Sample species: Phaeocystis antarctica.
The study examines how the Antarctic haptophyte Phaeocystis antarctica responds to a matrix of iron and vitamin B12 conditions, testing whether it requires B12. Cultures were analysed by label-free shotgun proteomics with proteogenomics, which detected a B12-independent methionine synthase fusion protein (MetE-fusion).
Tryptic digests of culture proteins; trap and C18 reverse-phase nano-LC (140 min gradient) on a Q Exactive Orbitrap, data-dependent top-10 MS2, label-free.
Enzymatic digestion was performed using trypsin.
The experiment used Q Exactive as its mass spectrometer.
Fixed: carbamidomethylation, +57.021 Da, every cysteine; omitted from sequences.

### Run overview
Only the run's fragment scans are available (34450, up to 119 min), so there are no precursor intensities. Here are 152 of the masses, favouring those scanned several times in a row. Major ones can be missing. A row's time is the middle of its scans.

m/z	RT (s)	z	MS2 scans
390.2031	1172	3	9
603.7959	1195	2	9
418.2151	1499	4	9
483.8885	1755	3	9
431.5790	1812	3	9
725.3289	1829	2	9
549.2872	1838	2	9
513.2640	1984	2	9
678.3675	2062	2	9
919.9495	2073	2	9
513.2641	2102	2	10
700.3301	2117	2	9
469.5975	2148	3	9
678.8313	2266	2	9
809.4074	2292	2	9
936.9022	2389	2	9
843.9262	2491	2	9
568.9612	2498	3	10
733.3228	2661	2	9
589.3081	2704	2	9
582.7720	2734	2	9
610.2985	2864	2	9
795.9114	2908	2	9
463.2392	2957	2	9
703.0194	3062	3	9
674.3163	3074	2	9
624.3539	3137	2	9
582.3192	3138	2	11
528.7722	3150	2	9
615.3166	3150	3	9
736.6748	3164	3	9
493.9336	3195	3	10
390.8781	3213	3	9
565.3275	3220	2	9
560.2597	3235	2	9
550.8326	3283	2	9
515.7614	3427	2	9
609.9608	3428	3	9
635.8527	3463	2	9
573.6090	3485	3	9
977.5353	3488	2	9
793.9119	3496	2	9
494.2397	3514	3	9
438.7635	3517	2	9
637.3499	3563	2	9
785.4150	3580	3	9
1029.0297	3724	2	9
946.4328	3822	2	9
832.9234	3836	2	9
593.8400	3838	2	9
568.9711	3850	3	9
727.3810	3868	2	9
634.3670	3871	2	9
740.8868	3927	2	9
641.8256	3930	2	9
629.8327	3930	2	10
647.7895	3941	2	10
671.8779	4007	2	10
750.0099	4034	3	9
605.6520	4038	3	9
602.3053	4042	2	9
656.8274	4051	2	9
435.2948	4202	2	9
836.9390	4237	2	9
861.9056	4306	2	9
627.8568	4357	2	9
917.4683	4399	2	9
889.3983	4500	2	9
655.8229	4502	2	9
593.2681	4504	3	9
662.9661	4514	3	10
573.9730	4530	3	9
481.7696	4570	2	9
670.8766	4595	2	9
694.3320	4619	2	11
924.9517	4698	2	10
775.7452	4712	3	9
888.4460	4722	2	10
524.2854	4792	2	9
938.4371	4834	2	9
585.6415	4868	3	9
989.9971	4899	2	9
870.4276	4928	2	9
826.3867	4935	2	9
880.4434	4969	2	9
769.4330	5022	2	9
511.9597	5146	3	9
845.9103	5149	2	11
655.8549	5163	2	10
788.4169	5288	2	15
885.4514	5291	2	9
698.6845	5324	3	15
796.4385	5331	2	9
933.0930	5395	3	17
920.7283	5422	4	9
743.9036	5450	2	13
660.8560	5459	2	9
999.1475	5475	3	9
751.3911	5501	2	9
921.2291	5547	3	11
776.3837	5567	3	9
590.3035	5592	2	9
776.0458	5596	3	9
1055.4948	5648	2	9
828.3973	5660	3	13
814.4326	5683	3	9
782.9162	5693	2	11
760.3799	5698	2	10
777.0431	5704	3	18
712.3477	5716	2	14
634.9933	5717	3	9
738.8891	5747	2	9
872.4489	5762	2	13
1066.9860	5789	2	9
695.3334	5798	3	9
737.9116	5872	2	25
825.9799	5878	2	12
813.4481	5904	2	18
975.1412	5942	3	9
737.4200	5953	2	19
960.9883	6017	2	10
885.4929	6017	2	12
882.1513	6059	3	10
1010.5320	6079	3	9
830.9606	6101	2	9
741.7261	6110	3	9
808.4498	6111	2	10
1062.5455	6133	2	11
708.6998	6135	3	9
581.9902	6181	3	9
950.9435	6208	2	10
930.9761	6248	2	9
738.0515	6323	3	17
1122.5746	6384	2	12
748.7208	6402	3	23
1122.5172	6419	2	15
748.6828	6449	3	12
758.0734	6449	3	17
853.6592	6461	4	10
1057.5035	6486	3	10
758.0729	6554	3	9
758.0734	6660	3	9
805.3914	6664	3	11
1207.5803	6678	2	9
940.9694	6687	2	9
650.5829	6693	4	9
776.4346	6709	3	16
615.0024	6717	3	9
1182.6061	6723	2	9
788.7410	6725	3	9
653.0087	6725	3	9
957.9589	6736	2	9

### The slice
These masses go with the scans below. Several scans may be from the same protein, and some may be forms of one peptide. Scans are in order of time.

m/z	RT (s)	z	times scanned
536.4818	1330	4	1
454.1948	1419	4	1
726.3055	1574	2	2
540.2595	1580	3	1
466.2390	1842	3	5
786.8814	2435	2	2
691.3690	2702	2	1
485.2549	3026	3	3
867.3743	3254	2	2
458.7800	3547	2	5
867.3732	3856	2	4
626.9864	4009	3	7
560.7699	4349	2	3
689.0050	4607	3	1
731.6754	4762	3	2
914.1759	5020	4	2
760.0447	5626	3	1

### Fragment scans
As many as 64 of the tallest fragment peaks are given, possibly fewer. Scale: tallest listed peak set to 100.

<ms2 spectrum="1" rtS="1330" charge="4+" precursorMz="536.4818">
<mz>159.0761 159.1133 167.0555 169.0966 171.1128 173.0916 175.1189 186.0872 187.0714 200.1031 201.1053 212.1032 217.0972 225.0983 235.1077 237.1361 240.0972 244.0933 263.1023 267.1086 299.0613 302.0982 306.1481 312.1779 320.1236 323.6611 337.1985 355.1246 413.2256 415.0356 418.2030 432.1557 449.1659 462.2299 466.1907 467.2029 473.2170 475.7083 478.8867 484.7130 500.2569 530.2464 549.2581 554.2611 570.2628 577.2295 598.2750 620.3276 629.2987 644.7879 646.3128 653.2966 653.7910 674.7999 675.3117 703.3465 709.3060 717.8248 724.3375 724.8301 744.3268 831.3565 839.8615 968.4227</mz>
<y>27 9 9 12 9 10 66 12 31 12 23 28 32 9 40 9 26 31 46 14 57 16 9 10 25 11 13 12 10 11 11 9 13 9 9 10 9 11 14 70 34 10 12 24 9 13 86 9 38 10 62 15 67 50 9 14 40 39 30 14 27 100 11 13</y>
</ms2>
Assignment: FDGEQDQQGGLHSDESTHR
Confidence: confident
Lower-ranked matches: n/a
Source protein: Prolyl 4-hydroxylase alpha subunit Fe(2+) 2OG dioxygenase domain-containing protein (PANT1444_LOCUS8321, A0A7S0HFM5)
Marked peaks: 175.1189 -> y(1), 312.1779 -> y(2), 413.2256 -> y(3), 500.2569 -> y(4), 629.2987 -> y(5), 744.3268 -> y(6), 831.3565 -> y(7), 968.4227 -> y(8), 484.7130 -> y(8)++, 598.2750 -> y(11)++, 263.1023 -> b(2), 320.1236 -> b(3), 449.1659 -> b(4), 577.2295 -> b(5), 306.1481 -> y(5)-H2O++, 475.7083 -> y(8)-H2O++, 653.2966 -> y(12)-H2O++, 653.7910 -> y(12)-NH3++, 717.8248 -> y(13)-NH3++, 235.1077 -> a(2), 159.0761 -> int. GE-CO, 171.1128 -> int. GL, 186.0872 -> int. QG, 187.0714 -> int. GE, 225.0983 -> int. HS, 244.0933 -> int. QD, 302.0982 -> int. DGE

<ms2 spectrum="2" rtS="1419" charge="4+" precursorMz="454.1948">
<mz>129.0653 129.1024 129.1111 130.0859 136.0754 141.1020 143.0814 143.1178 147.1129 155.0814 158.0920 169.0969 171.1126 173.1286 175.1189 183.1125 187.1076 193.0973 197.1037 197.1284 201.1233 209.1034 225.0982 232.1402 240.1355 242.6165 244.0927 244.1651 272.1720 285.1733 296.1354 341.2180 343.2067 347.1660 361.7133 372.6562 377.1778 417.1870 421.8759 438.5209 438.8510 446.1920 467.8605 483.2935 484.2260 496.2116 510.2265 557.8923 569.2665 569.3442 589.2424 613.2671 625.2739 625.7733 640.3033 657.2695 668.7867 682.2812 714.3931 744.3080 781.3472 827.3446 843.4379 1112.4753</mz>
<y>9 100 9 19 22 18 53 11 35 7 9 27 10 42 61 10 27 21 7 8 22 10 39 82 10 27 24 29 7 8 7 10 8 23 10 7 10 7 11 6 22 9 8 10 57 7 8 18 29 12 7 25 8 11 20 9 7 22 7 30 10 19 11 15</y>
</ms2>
Assignment: AAGDVSHADVM[Oxidation]MEHDGR
Confidence: confident
Lower-ranked matches: n/a
Source protein: RRM domain-containing protein (PANT1444_LOCUS2942, A0A7S0E283)
Marked peaks: 175.1189 -> y(1), 232.1402 -> y(2), 347.1660 -> y(3), 484.2260 -> y(4), 242.6165 -> y(4)++, 613.2671 -> y(5), 744.3080 -> y(6), 372.6562 -> y(6)++, 657.2695 -> y(11)++, 438.5209 -> y(11)+++, 143.0814 -> b(2), 158.0920 -> y(1)-NH3, 1112.4753 -> y(10)-CH4SO, 625.2739 -> y(11)-CH4SO++, 827.3446 -> y(15)-H2O++, 244.0927 -> int. AGD, 296.1354 -> int. SHA, 625.7733 -> y(11)-CH4SO++ 13C

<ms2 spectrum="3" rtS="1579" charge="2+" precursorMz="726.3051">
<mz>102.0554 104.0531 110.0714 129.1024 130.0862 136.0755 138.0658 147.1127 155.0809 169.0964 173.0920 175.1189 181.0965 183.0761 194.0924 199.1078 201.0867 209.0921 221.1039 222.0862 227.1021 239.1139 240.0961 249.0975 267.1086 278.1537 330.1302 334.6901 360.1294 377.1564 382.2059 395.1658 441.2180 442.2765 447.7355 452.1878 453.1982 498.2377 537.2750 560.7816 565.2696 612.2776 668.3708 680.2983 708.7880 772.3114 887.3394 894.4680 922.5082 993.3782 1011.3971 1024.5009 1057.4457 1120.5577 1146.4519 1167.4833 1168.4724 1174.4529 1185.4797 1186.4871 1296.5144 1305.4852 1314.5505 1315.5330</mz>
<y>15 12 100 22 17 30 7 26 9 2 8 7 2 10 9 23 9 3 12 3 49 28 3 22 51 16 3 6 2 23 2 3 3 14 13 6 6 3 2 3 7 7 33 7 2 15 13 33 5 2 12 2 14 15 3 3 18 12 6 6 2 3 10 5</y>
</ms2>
Assignment: HEQGIDCGGGYMK
Confidence: confident
Lower-ranked matches: n/a
Source protein: Calreticulin (PANT1444_LOCUS4700, A0A7S0HGS6)
Marked peaks: 147.1127 -> y(1), 278.1537 -> y(2), 441.2180 -> y(3), 498.2377 -> y(4), 612.2776 -> y(6), 772.3114 -> y(7), 887.3394 -> y(8), 1057.4457 -> y(10), 1314.5505 -> y(12), 267.1086 -> b(2), 395.1658 -> b(3), 452.1878 -> b(4), 565.2696 -> b(5), 680.2983 -> b(6), 1011.3971 -> b(10), 1174.4529 -> b(11), 1305.4852 -> b(12), 129.1024 -> y(1)-H2O, 130.0862 -> y(1)-NH3, 1167.4833 -> y(11)-H2O, 1168.4724 -> y(11)-NH3, 1296.5144 -> y(12)-H2O, 249.0975 -> b(2)-H2O, 377.1564 -> b(3)-H2O, 993.3782 -> b(10)-H2O, 239.1139 -> a(2), 537.2750 -> a(5), 102.0554 -> immonium E, 104.0531 -> immonium M, 110.0714 -> immonium H, 136.0755 -> immonium Y

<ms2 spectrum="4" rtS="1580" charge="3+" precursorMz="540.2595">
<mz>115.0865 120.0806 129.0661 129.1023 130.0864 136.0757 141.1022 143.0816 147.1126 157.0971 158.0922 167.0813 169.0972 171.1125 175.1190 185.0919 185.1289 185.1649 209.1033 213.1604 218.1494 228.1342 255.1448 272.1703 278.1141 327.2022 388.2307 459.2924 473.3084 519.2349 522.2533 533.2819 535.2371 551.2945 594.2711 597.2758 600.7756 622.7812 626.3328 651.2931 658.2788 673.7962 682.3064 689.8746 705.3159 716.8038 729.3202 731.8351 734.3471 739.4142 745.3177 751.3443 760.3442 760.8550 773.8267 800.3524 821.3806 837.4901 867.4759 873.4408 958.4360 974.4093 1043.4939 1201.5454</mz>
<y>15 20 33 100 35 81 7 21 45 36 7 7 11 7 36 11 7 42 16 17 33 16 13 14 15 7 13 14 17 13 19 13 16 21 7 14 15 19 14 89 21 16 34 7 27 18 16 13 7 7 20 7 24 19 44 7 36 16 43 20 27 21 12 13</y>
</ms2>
Assignment: VGVYNQHSCDQLAK
Confidence: confident
Lower-ranked matches: n/a
Source protein: ABC transporter domain-containing protein (PANT1444_LOCUS11030, A0A7S0ENA9)
Marked peaks: 147.1126 -> y(1), 218.1494 -> y(2), 459.2924 -> y(4), 734.3471 -> y(6), 821.3806 -> y(7), 958.4360 -> y(8), 600.7756 -> y(10)++, 682.3064 -> y(11)++, 731.8351 -> y(12)++, 760.3442 -> y(13)++, 157.0971 -> b(2), 130.0864 -> y(1)-NH3, 535.2371 -> y(9)-NH3++, 673.7962 -> y(11)-NH3++, 751.3443 -> y(13)-H2O++, 129.1023 -> a(2), 136.0757 -> immonium Y

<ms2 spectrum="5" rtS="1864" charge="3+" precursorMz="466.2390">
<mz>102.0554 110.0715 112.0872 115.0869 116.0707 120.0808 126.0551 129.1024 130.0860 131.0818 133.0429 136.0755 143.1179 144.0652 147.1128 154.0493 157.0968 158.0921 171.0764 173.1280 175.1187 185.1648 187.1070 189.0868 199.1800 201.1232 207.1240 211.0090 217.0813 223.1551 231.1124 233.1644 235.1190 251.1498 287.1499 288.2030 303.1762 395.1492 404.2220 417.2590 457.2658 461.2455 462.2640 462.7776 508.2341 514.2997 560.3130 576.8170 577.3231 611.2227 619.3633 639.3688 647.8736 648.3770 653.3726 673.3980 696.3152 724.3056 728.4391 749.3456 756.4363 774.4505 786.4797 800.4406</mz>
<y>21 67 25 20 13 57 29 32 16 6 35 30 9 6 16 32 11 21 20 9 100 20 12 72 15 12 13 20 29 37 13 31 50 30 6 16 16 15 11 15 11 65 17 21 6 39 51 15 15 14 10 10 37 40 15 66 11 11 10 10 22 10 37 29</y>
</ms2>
Assignment: SECPHIIVGTAGR
Confidence: confident
Lower-ranked matches: n/a
Source protein: RNA helicase (PANT1444_LOCUS2960, A0A7S0HC35)
Marked peaks: 175.1187 -> y(1), 303.1762 -> y(3), 404.2220 -> y(4), 461.2455 -> y(5), 560.3130 -> y(6), 673.3980 -> y(7), 786.4797 -> y(8), 217.0813 -> b(2), 611.2227 -> b(5), 724.3056 -> b(6), 158.0921 -> y(1)-NH3, 189.0868 -> a(2), 696.3152 -> a(6), 395.1492 -> int. CPH, 508.2341 -> int. CPHI, 102.0554 -> immonium E, 110.0715 -> immonium H, 112.0872 -> immonium R-NH3, 133.0429 -> immonium C(cam)

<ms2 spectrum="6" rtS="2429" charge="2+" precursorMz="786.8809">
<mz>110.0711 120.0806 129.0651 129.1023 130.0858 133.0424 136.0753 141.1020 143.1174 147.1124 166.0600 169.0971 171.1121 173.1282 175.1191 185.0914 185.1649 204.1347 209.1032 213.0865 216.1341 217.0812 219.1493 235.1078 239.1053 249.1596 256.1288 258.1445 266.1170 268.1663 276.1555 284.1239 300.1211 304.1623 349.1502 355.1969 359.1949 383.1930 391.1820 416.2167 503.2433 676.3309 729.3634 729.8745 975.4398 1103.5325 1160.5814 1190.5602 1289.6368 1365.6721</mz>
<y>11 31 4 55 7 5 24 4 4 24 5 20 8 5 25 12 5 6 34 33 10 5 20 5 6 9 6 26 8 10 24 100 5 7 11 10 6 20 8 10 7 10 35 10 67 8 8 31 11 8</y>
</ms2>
Assignment: DPAVSKPSDWVDEK
Confidence: confident
Lower-ranked matches: n/a
Source protein: Calreticulin (PANT1444_LOCUS4700, A0A7S0HGS6)
Marked peaks: 147.1124 -> y(1), 276.1555 -> y(2), 391.1820 -> y(3), 676.3309 -> y(5), 975.4398 -> y(8), 1103.5325 -> y(9), 1190.5602 -> y(10), 1289.6368 -> y(11), 729.3634 -> y(13)++, 213.0865 -> b(2), 284.1239 -> b(3), 383.1930 -> b(4), 129.1023 -> y(1)-H2O, 130.0858 -> y(1)-NH3, 258.1445 -> y(2)-H2O, 185.0914 -> a(2), 256.1288 -> a(3), 355.1969 -> a(4), 141.1020 -> int. PA-CO, 143.1174 -> int. AV-CO, 169.0971 -> int. PA, 171.1121 -> int. AV, 216.1341 -> int. SK, 268.1663 -> int. PAV, 300.1211 -> int. PSD

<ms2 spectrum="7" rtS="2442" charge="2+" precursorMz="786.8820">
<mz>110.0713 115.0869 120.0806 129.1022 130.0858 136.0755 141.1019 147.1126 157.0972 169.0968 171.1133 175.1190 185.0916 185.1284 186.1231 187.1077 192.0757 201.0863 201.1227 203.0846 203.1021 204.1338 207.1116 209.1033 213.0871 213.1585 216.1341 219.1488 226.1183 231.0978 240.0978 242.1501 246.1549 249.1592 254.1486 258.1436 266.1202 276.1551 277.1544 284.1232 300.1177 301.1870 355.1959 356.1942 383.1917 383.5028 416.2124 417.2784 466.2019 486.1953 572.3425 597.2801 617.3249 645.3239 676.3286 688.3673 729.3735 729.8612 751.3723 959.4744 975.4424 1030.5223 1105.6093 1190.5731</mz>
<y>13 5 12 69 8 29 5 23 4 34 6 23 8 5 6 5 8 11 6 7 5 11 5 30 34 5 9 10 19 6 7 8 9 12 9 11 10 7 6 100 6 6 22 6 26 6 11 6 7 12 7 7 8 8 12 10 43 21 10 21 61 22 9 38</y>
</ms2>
The same precursor as scan 6 and at about the same time. Shared peaks include that scan's b(3), b(4), y(1), y(2), y(5), y(8), y(10) and y(13)++.
Assignment: DPAVSKPSDWVDEK
Confidence: confident
Lower-ranked matches: n/a
Source protein: Calreticulin (PANT1444_LOCUS4700, A0A7S0HGS6)
Marked peaks: 147.1126 -> y(1), 276.1551 -> y(2), 676.3286 -> y(5), 975.4424 -> y(8), 1190.5731 -> y(10), 645.3239 -> y(11)++, 729.3735 -> y(13)++, 213.0871 -> b(2), 284.1232 -> b(3), 383.1917 -> b(4), 129.1022 -> y(1)-H2O, 130.0858 -> y(1)-NH3, 258.1436 -> y(2)-H2O, 185.0916 -> a(2), 355.1959 -> a(4), 300.1177 -> int. PSD, 486.1953 -> int. PSDW

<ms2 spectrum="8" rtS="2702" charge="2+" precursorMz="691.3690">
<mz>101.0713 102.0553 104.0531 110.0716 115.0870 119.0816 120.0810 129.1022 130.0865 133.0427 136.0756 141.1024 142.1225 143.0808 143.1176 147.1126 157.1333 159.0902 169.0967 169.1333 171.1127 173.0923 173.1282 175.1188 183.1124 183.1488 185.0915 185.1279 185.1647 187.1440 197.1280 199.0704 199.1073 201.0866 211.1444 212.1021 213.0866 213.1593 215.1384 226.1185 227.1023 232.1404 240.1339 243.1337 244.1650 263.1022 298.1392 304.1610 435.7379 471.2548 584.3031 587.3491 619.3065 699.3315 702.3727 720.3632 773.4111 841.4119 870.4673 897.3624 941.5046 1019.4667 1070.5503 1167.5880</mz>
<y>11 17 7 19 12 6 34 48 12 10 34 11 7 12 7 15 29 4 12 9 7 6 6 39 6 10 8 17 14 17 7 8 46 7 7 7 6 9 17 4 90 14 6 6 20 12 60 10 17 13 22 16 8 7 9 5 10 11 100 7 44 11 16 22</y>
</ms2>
Assignment: LTPEAPADEIVAR
Confidence: confident
Lower-ranked matches: n/a
Source protein: Stress-response A/B barrel domain-containing protein (PANT1444_LOCUS12758, A0A7S0ETS2)
Marked peaks: 175.1188 -> y(1), 587.3491 -> y(5), 702.3727 -> y(6), 773.4111 -> y(7), 870.4673 -> y(8), 435.7379 -> y(8)++, 941.5046 -> y(9), 471.2548 -> y(9)++, 1070.5503 -> y(10), 1167.5880 -> y(11), 584.3031 -> y(11)++, 215.1384 -> b(2), 197.1280 -> b(2)-H2O, 187.1440 -> a(2), 240.1339 -> int. APA, 298.1392 -> int. PEA, 102.0553 -> immonium E

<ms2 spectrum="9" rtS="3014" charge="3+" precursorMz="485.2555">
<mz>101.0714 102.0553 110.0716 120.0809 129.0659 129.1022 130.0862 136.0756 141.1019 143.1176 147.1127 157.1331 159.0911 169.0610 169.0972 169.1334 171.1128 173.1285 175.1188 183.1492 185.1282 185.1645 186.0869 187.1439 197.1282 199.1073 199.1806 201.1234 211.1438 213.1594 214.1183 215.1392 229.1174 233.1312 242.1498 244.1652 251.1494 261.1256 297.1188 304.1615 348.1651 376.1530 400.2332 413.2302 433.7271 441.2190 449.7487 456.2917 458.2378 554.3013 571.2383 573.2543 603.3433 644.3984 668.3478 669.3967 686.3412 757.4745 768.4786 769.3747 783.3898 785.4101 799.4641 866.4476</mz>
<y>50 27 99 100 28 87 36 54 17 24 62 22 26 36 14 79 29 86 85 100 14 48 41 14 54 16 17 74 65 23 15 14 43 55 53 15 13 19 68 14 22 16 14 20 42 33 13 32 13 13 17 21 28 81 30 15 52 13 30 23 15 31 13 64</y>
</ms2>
Assignment: EGQIGAIVLCHTR
Confidence: confident
Lower-ranked matches: n/a
Source protein: RNA helicase (PANT1444_LOCUS2960, A0A7S0HC35)
Marked peaks: 175.1188 -> y(1), 413.2302 -> y(3), 573.2543 -> y(4), 686.3412 -> y(5), 785.4101 -> y(6), 449.7487 -> y(7)++, 169.0610 -> b(2)-H2O, 297.1188 -> b(3)-H2O, 102.0553 -> a(1), 101.0714 -> immonium Q, 110.0716 -> immonium H

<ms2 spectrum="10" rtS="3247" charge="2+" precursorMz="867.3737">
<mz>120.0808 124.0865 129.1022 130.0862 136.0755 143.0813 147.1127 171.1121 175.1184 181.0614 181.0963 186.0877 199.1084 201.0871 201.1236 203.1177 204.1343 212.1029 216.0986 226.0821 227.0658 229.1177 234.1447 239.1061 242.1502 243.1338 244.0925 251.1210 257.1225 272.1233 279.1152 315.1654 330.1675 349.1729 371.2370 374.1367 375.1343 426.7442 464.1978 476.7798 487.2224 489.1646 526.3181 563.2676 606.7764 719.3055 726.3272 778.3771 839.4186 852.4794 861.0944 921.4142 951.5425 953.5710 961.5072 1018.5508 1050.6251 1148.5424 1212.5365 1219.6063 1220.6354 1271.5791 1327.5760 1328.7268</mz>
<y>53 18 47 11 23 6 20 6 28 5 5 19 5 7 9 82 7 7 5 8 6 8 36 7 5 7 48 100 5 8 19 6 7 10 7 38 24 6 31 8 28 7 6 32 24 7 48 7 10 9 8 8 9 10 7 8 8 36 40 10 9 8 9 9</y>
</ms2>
Assignment: FMQDPM[Oxidation]EIYVDDSK
Confidence: confident
Lower-ranked matches: n/a
Source protein: RNA helicase (PANT1444_LOCUS2960, A0A7S0HC35)
Marked peaks: 147.1127 -> y(1), 234.1447 -> y(2), 349.1729 -> y(3), 464.1978 -> y(4), 563.2676 -> y(5), 726.3272 -> y(6), 839.4186 -> y(7), 1212.5365 -> y(10), 606.7764 -> y(10)++, 1327.5760 -> y(11), 279.1152 -> b(2), 129.1022 -> y(1)-H2O, 130.0862 -> y(1)-NH3, 1148.5424 -> y(10)-CH4SO, 719.3055 -> y(12)-H2O++, 251.1210 -> a(2), 216.0986 -> int. QD-CO, 243.1338 -> int. EI, 244.0925 -> int. QD, 374.1367 -> int. PM[Oxidation]E, 375.1343 -> int. MQD, 487.2224 -> int. PM[Oxidation]EI, 489.1646 -> int. DPM[Oxidation]E, 120.0808 -> immonium F, 136.0755 -> immonium Y

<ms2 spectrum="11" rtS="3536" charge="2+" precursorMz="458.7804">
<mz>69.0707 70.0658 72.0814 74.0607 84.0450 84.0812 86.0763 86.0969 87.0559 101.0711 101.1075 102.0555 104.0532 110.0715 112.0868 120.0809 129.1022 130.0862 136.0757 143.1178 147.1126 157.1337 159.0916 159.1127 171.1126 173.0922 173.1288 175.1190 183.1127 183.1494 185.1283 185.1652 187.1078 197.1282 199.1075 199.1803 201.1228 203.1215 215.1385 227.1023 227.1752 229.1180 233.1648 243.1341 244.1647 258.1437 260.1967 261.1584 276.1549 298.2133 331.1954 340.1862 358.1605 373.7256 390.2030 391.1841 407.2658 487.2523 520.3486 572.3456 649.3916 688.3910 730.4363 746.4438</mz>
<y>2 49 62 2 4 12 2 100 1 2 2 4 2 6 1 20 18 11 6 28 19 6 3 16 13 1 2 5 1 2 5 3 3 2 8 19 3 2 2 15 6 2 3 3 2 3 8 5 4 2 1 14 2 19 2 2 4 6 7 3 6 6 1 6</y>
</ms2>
Assignment: unknown

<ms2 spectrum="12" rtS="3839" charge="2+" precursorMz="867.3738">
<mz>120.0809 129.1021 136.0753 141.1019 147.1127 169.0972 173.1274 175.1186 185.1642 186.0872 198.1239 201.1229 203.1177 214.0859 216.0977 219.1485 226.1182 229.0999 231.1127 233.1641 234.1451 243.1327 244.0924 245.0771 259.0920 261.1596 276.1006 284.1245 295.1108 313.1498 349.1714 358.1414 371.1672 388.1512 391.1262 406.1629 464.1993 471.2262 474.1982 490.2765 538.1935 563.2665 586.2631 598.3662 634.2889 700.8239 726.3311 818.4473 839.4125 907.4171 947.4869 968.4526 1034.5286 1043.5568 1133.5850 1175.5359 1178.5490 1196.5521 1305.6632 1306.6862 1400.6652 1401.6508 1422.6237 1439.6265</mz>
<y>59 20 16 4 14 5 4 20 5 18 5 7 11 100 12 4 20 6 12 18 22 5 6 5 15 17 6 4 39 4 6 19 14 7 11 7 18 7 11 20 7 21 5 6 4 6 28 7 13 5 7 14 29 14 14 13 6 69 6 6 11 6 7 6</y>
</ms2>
Same precursor as scan 10, but 10 min later. A modification may sit on another residue here, which would move the fragments between the two sites. The peaks in common include scan 10's y(1), y(2), y(3), y(4), y(5), y(6) and y(7).
Assignment: FM[Oxidation]QDPMEIYVDDSK
Confidence: confident
Lower-ranked matches: n/a
Source protein: RNA helicase (PANT1444_LOCUS2960, A0A7S0HC35)
Marked peaks: 147.1127 -> y(1), 234.1451 -> y(2), 349.1714 -> y(3), 464.1993 -> y(4), 563.2665 -> y(5), 726.3311 -> y(6), 839.4125 -> y(7), 968.4526 -> y(8), 1196.5521 -> y(10), 1439.6265 -> y(12), 295.1108 -> b(2), 538.1935 -> b(4), 129.1021 -> y(1)-H2O, 1178.5490 -> y(10)-H2O, 1422.6237 -> y(12)-NH3, 231.1127 -> b(2)-CH4SO, 474.1982 -> b(4)-CH4SO, 358.1414 -> int. PME, 391.1262 -> int. M[Oxidation]QD, 471.2262 -> int. PMEI, 634.2889 -> int. PMEIY, 120.0809 -> immonium F, 136.0753 -> immonium Y

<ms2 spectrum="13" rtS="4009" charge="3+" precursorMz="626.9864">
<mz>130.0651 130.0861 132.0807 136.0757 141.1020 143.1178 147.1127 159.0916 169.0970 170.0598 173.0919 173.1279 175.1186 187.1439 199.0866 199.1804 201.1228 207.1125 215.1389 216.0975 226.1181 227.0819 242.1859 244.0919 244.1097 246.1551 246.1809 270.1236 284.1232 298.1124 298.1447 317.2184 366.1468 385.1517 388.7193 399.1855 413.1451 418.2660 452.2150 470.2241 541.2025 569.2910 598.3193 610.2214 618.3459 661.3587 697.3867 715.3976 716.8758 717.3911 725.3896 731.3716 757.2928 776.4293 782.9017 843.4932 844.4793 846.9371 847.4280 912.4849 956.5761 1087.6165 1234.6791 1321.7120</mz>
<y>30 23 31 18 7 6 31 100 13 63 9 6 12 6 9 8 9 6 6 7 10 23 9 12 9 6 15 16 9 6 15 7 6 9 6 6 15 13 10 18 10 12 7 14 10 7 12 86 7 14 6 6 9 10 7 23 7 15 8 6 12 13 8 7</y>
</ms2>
Assignment: WGADQSFMLKPAETAVK
Confidence: confident
Lower-ranked matches: n/a
Source protein: Biotin carboxylation domain-containing protein (PANT1444_LOCUS3722, A0A7S0E5T0)
Marked peaks: 147.1127 -> y(1), 246.1809 -> y(2), 317.2184 -> y(3), 418.2660 -> y(4), 618.3459 -> y(6), 715.3976 -> y(7), 843.4932 -> y(8), 956.5761 -> y(9), 1087.6165 -> y(10), 1234.6791 -> y(11), 1321.7120 -> y(12), 661.3587 -> y(12)++, 725.3896 -> y(13)++, 782.9017 -> y(14)++, 846.9371 -> y(16)++, 244.1097 -> b(2), 130.0861 -> y(1)-NH3, 201.1228 -> y(4)-NH3++, 697.3867 -> y(7)-H2O, 716.8758 -> y(13)-NH3++, 541.2025 -> b(5)-NH3, 141.1020 -> int. PA-CO, 169.0970 -> int. PA, 173.0919 -> int. TA, 216.0975 -> int. QS, 242.1859 -> int. LK, 244.0919 -> int. DQ, 366.1468 -> int. SFM, 399.1855 -> int. PAET, 470.2241 -> int. PAETA, 569.2910 -> int. PAETAV, 159.0916 -> immonium W

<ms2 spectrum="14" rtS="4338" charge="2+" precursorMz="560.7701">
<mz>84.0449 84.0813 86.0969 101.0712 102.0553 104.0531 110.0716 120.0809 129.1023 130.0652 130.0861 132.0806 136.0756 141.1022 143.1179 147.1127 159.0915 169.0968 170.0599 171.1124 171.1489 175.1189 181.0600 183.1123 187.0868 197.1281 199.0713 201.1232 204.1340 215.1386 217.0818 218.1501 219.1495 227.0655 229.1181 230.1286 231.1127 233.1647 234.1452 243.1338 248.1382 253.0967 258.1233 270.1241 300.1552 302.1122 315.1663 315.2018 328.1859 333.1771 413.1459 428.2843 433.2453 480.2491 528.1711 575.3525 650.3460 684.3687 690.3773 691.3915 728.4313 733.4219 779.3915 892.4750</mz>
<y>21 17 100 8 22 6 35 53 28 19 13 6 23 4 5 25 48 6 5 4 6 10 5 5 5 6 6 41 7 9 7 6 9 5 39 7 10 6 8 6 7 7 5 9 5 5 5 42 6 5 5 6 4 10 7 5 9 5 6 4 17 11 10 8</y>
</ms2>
Assignment: EDWDFLPAK
Confidence: confident
Lower-ranked matches: n/a
Source protein: Calreticulin (PANT1444_LOCUS4700, A0A7S0HGS6)
Marked peaks: 147.1127 -> y(1), 218.1501 -> y(2), 315.2018 -> y(3), 428.2843 -> y(4), 575.3525 -> y(5), 690.3773 -> y(6), 129.1023 -> y(1)-H2O, 130.0861 -> y(1)-NH3, 201.1232 -> y(2)-NH3, 227.0655 -> b(2)-H2O, 413.1459 -> b(3)-H2O, 528.1711 -> b(4)-H2O, 102.0553 -> a(1), 217.0818 -> a(2), 141.1022 -> int. PA-CO, 169.0968 -> int. PA, 302.1122 -> int. DW, 84.0449 -> immonium E-H2O, 84.0813 -> immonium K-NH3, 86.0969 -> immonium L/I, 120.0809 -> immonium F, 159.0915 -> immonium W
Looks chimeric with: VEIEGLFEGK (2+), giving 204.1340 -> y(2), 229.1181 -> b(2), 333.1771 -> y(3), 650.3460 -> y(6), 779.3915 -> y(7), 892.4750 -> y(8)

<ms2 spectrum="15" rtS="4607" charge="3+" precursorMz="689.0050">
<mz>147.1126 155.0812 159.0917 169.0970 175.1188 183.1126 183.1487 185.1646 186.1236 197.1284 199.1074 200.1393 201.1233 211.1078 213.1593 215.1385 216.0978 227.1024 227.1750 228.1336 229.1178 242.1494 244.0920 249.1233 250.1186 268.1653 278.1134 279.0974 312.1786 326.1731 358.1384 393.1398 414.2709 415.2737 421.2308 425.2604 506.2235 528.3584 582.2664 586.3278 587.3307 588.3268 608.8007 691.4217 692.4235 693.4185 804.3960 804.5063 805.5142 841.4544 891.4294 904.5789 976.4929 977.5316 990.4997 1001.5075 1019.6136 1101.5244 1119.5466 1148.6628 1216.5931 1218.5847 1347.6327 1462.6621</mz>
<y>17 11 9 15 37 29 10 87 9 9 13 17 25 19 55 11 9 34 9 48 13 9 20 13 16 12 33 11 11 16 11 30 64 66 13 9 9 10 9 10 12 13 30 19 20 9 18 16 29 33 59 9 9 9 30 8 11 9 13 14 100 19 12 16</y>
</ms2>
Assignment: IVINYDMPEVSDTYLHR
Confidence: confident
Lower-ranked matches: n/a
Source protein: RNA helicase (PANT1444_LOCUS2960, A0A7S0HC35)
Marked peaks: 175.1188 -> y(1), 312.1786 -> y(2), 425.2604 -> y(3), 588.3268 -> y(4), 804.3960 -> y(6), 891.4294 -> y(7), 990.4997 -> y(8), 1119.5466 -> y(9), 1216.5931 -> y(10), 608.8007 -> y(10)++, 1347.6327 -> y(11), 1462.6621 -> y(12), 213.1593 -> b(2), 1101.5244 -> y(9)-H2O, 586.3278 -> b(5)-NH3, 185.1646 -> a(2), 326.1731 -> int. PEV, 393.1398 -> int. NYD, 506.2235 -> int. INYD

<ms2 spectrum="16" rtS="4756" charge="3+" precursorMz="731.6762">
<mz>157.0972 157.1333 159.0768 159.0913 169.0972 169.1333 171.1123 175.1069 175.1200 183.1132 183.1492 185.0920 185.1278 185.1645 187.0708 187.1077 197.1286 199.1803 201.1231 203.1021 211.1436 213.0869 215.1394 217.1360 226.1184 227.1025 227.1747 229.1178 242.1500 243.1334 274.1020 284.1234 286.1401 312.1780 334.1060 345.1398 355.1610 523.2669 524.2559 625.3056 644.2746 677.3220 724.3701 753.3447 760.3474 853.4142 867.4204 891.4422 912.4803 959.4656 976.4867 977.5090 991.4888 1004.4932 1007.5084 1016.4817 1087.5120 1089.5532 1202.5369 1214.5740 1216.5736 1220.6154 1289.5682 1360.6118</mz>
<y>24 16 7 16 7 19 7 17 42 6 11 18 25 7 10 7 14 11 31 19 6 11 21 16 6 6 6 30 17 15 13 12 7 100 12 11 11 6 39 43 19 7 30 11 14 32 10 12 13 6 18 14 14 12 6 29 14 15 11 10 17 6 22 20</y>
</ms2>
Assignment: TTSDMLALASDAYEVTPDHR
Confidence: confident
Lower-ranked matches: n/a
Source protein: UTP--glucose-1-phosphate uridylyltransferase (PANT1444_LOCUS7697, A0A7S0EEI2)
Marked peaks: 175.1200 -> y(1), 312.1780 -> y(2), 524.2559 -> y(4), 625.3056 -> y(5), 724.3701 -> y(6), 853.4142 -> y(7), 1016.4817 -> y(8), 1087.5120 -> y(9), 1202.5369 -> y(10), 1289.5682 -> y(11), 1360.6118 -> y(12), 203.1021 -> b(2), 991.4888 -> b(10), 185.0920 -> b(2)-H2O, 175.1069 -> a(2), 157.1333 -> int. LA-CO, 159.0768 -> int. AS, 183.1132 -> int. VT-H2O, 185.1278 -> int. LA, 187.0708 -> int. DA, 201.1231 -> int. VT, 213.0869 -> int. PD, 229.1178 -> int. EV, 274.1020 -> int. ASD, 334.1060 -> int. SDM, 345.1398 -> int. ASDA

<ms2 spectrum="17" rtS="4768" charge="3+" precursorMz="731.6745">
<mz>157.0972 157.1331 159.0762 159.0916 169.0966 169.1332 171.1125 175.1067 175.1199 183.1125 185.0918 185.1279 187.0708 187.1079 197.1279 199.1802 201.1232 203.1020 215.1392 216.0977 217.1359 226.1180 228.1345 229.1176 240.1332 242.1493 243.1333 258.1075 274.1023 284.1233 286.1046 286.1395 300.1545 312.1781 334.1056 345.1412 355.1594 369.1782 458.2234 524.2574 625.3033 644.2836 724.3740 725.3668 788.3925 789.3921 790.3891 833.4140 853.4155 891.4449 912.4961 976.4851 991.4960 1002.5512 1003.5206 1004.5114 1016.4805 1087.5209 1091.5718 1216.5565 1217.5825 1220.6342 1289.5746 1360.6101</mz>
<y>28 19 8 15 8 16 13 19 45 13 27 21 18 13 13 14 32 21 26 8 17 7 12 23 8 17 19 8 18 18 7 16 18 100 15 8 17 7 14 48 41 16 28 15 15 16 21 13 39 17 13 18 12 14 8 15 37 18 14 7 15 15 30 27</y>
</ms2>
The same precursor as scan 16 and at about the same time. Shared peaks include that scan's y(4), y(5), y(6), y(7), y(8), y(9), y(11) and y(12).
Assignment: TTSDMLALASDAYEVTPDHR
Confidence: confident
Lower-ranked matches: n/a
Source protein: UTP--glucose-1-phosphate uridylyltransferase (PANT1444_LOCUS7697, A0A7S0EEI2)
Marked peaks: 175.1199 -> y(1), 312.1781 -> y(2), 524.2574 -> y(4), 625.3033 -> y(5), 724.3740 -> y(6), 853.4155 -> y(7), 1016.4805 -> y(8), 1087.5209 -> y(9), 1289.5746 -> y(11), 1360.6101 -> y(12), 203.1020 -> b(2), 833.4140 -> b(8), 185.0918 -> b(2)-H2O, 175.1067 -> a(2), 157.1331 -> int. LA-CO, 159.0762 -> int. AS, 183.1125 -> int. VT-H2O, 185.1279 -> int. LA, 187.0708 -> int. DA, 201.1232 -> int. VT, 229.1176 -> int. EV, 274.1023 -> int. ASD, 334.1056 -> int. SDM, 345.1412 -> int. ASDA

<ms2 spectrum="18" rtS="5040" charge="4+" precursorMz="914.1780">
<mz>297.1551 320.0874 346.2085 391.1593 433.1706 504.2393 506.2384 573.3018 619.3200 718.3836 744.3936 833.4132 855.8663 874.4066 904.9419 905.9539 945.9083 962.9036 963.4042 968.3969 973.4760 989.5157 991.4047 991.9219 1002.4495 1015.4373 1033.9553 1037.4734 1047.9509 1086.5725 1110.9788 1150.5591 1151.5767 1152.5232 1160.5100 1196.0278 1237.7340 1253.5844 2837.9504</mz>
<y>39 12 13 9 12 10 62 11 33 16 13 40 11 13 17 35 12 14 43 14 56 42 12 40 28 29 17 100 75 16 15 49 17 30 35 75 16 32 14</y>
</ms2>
Assignment: AVVDCGFEHPSEVQHECIPQAILGM[Oxidation]DVICQAK
Confidence: probable
Lower-ranked matches: n/a
Source protein: RNA helicase (PANT1444_LOCUS2960, A0A7S0HC35)
Marked peaks: 346.2085 -> y(3), 506.2384 -> y(4), 619.3200 -> y(5), 718.3836 -> y(6), 833.4132 -> y(7), 1037.4734 -> y(9), 1150.5591 -> y(10), 1015.4373 -> b(9), 991.4047 -> b(17)++, 1047.9509 -> b(18)++, 1160.5100 -> b(20)++, 1196.0278 -> b(21)++, 973.4760 -> y(9)-CH4SO, 297.1551 -> int. PQA

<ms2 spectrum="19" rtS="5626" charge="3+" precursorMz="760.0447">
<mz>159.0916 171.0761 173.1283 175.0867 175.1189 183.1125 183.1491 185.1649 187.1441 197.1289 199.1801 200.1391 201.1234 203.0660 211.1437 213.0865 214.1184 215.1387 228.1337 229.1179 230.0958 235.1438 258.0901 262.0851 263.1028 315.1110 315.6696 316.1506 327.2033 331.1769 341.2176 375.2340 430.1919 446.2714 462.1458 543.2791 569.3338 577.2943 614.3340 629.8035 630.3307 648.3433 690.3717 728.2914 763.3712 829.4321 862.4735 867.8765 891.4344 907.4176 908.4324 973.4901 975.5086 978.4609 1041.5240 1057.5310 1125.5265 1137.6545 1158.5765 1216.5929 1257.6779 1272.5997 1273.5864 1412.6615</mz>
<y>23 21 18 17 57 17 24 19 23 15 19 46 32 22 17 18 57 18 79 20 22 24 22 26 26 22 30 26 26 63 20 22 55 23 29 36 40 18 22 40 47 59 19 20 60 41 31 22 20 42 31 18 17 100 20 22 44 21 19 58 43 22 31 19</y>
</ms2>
Against scan 15, this peptide measures about 213.12 Da heavier. Recurring here: that scan's y(1), y(7) and y(10).
Assignment: VNIVINYDMPEVSDTYLHR
Confidence: probable
Lower-ranked matches: n/a
Source protein: RNA helicase (PANT1444_LOCUS2960, A0A7S0HC35)
Marked peaks: 175.1189 -> y(1), 891.4344 -> y(7), 1216.5929 -> y(10), 214.1184 -> b(2), 327.2033 -> b(3)

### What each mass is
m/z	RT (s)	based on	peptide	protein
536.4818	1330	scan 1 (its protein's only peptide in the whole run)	FDGEQDQQGGLHSDESTHR	Prolyl 4-hydroxylase alpha subunit Fe(2+) 2OG dioxygenase domain-containing protein (A0A7S0HFM5) (rests on one peptide)
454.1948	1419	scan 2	AAGDVSHADVM[Oxidation]MEHDGR	RRM domain-containing protein (A0A7S0E283)
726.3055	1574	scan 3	HEQGIDCGGGYMK	Calreticulin (A0A7S0HGS6)
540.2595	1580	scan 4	VGVYNQHSCDQLAK	ABC transporter domain-containing protein (A0A7S0ENA9)
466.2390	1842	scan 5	SECPHIIVGTAGR	RNA helicase (A0A7S0HC35)
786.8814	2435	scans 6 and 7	DPAVSKPSDWVDEK	Calreticulin (A0A7S0HGS6)
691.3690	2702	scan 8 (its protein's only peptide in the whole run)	LTPEAPADEIVAR	Stress-response A/B barrel domain-containing protein (A0A7S0ETS2) (rests on one peptide)
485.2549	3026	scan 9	EGQIGAIVLCHTR	RNA helicase (A0A7S0HC35)
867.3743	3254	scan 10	FMQDPM[Oxidation]EIYVDDSK	RNA helicase (A0A7S0HC35)
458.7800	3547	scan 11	no label	-
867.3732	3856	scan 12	FM[Oxidation]QDPMEIYVDDSK	RNA helicase (A0A7S0HC35)
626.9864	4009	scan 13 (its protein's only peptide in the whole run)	WGADQSFMLKPAETAVK	Biotin carboxylation domain-containing protein (A0A7S0E5T0) (rests on one peptide)
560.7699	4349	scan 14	EDWDFLPAK	Calreticulin (A0A7S0HGS6)
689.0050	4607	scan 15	IVINYDMPEVSDTYLHR	RNA helicase (A0A7S0HC35)
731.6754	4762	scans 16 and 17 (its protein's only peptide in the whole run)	TTSDMLALASDAYEVTPDHR	UTP--glucose-1-phosphate uridylyltransferase (A0A7S0EEI2) (rests on one peptide)
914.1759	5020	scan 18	AVVDCGFEHPSEVQHECIPQAILGM[Oxidation]DVICQAK	RNA helicase (A0A7S0HC35)
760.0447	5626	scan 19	VNIVINYDMPEVSDTYLHR	RNA helicase (A0A7S0HC35)

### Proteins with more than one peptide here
- Scans 3, 6, 7 and 14: 3 peptides of Calreticulin (PANT1444_LOCUS4700, A0A7S0HGS6). These scans cover residues 104-116, 205-213 and 217-230 of its 405 residues.
- Scans 5, 9, 10, 12, 15, 18 and 19: 6 peptides of RNA helicase (PANT1444_LOCUS2960, A0A7S0HC35). These scans cover residues 72-103, 124-136, 176-188, 255-268 and 368-386 of its 438 residues.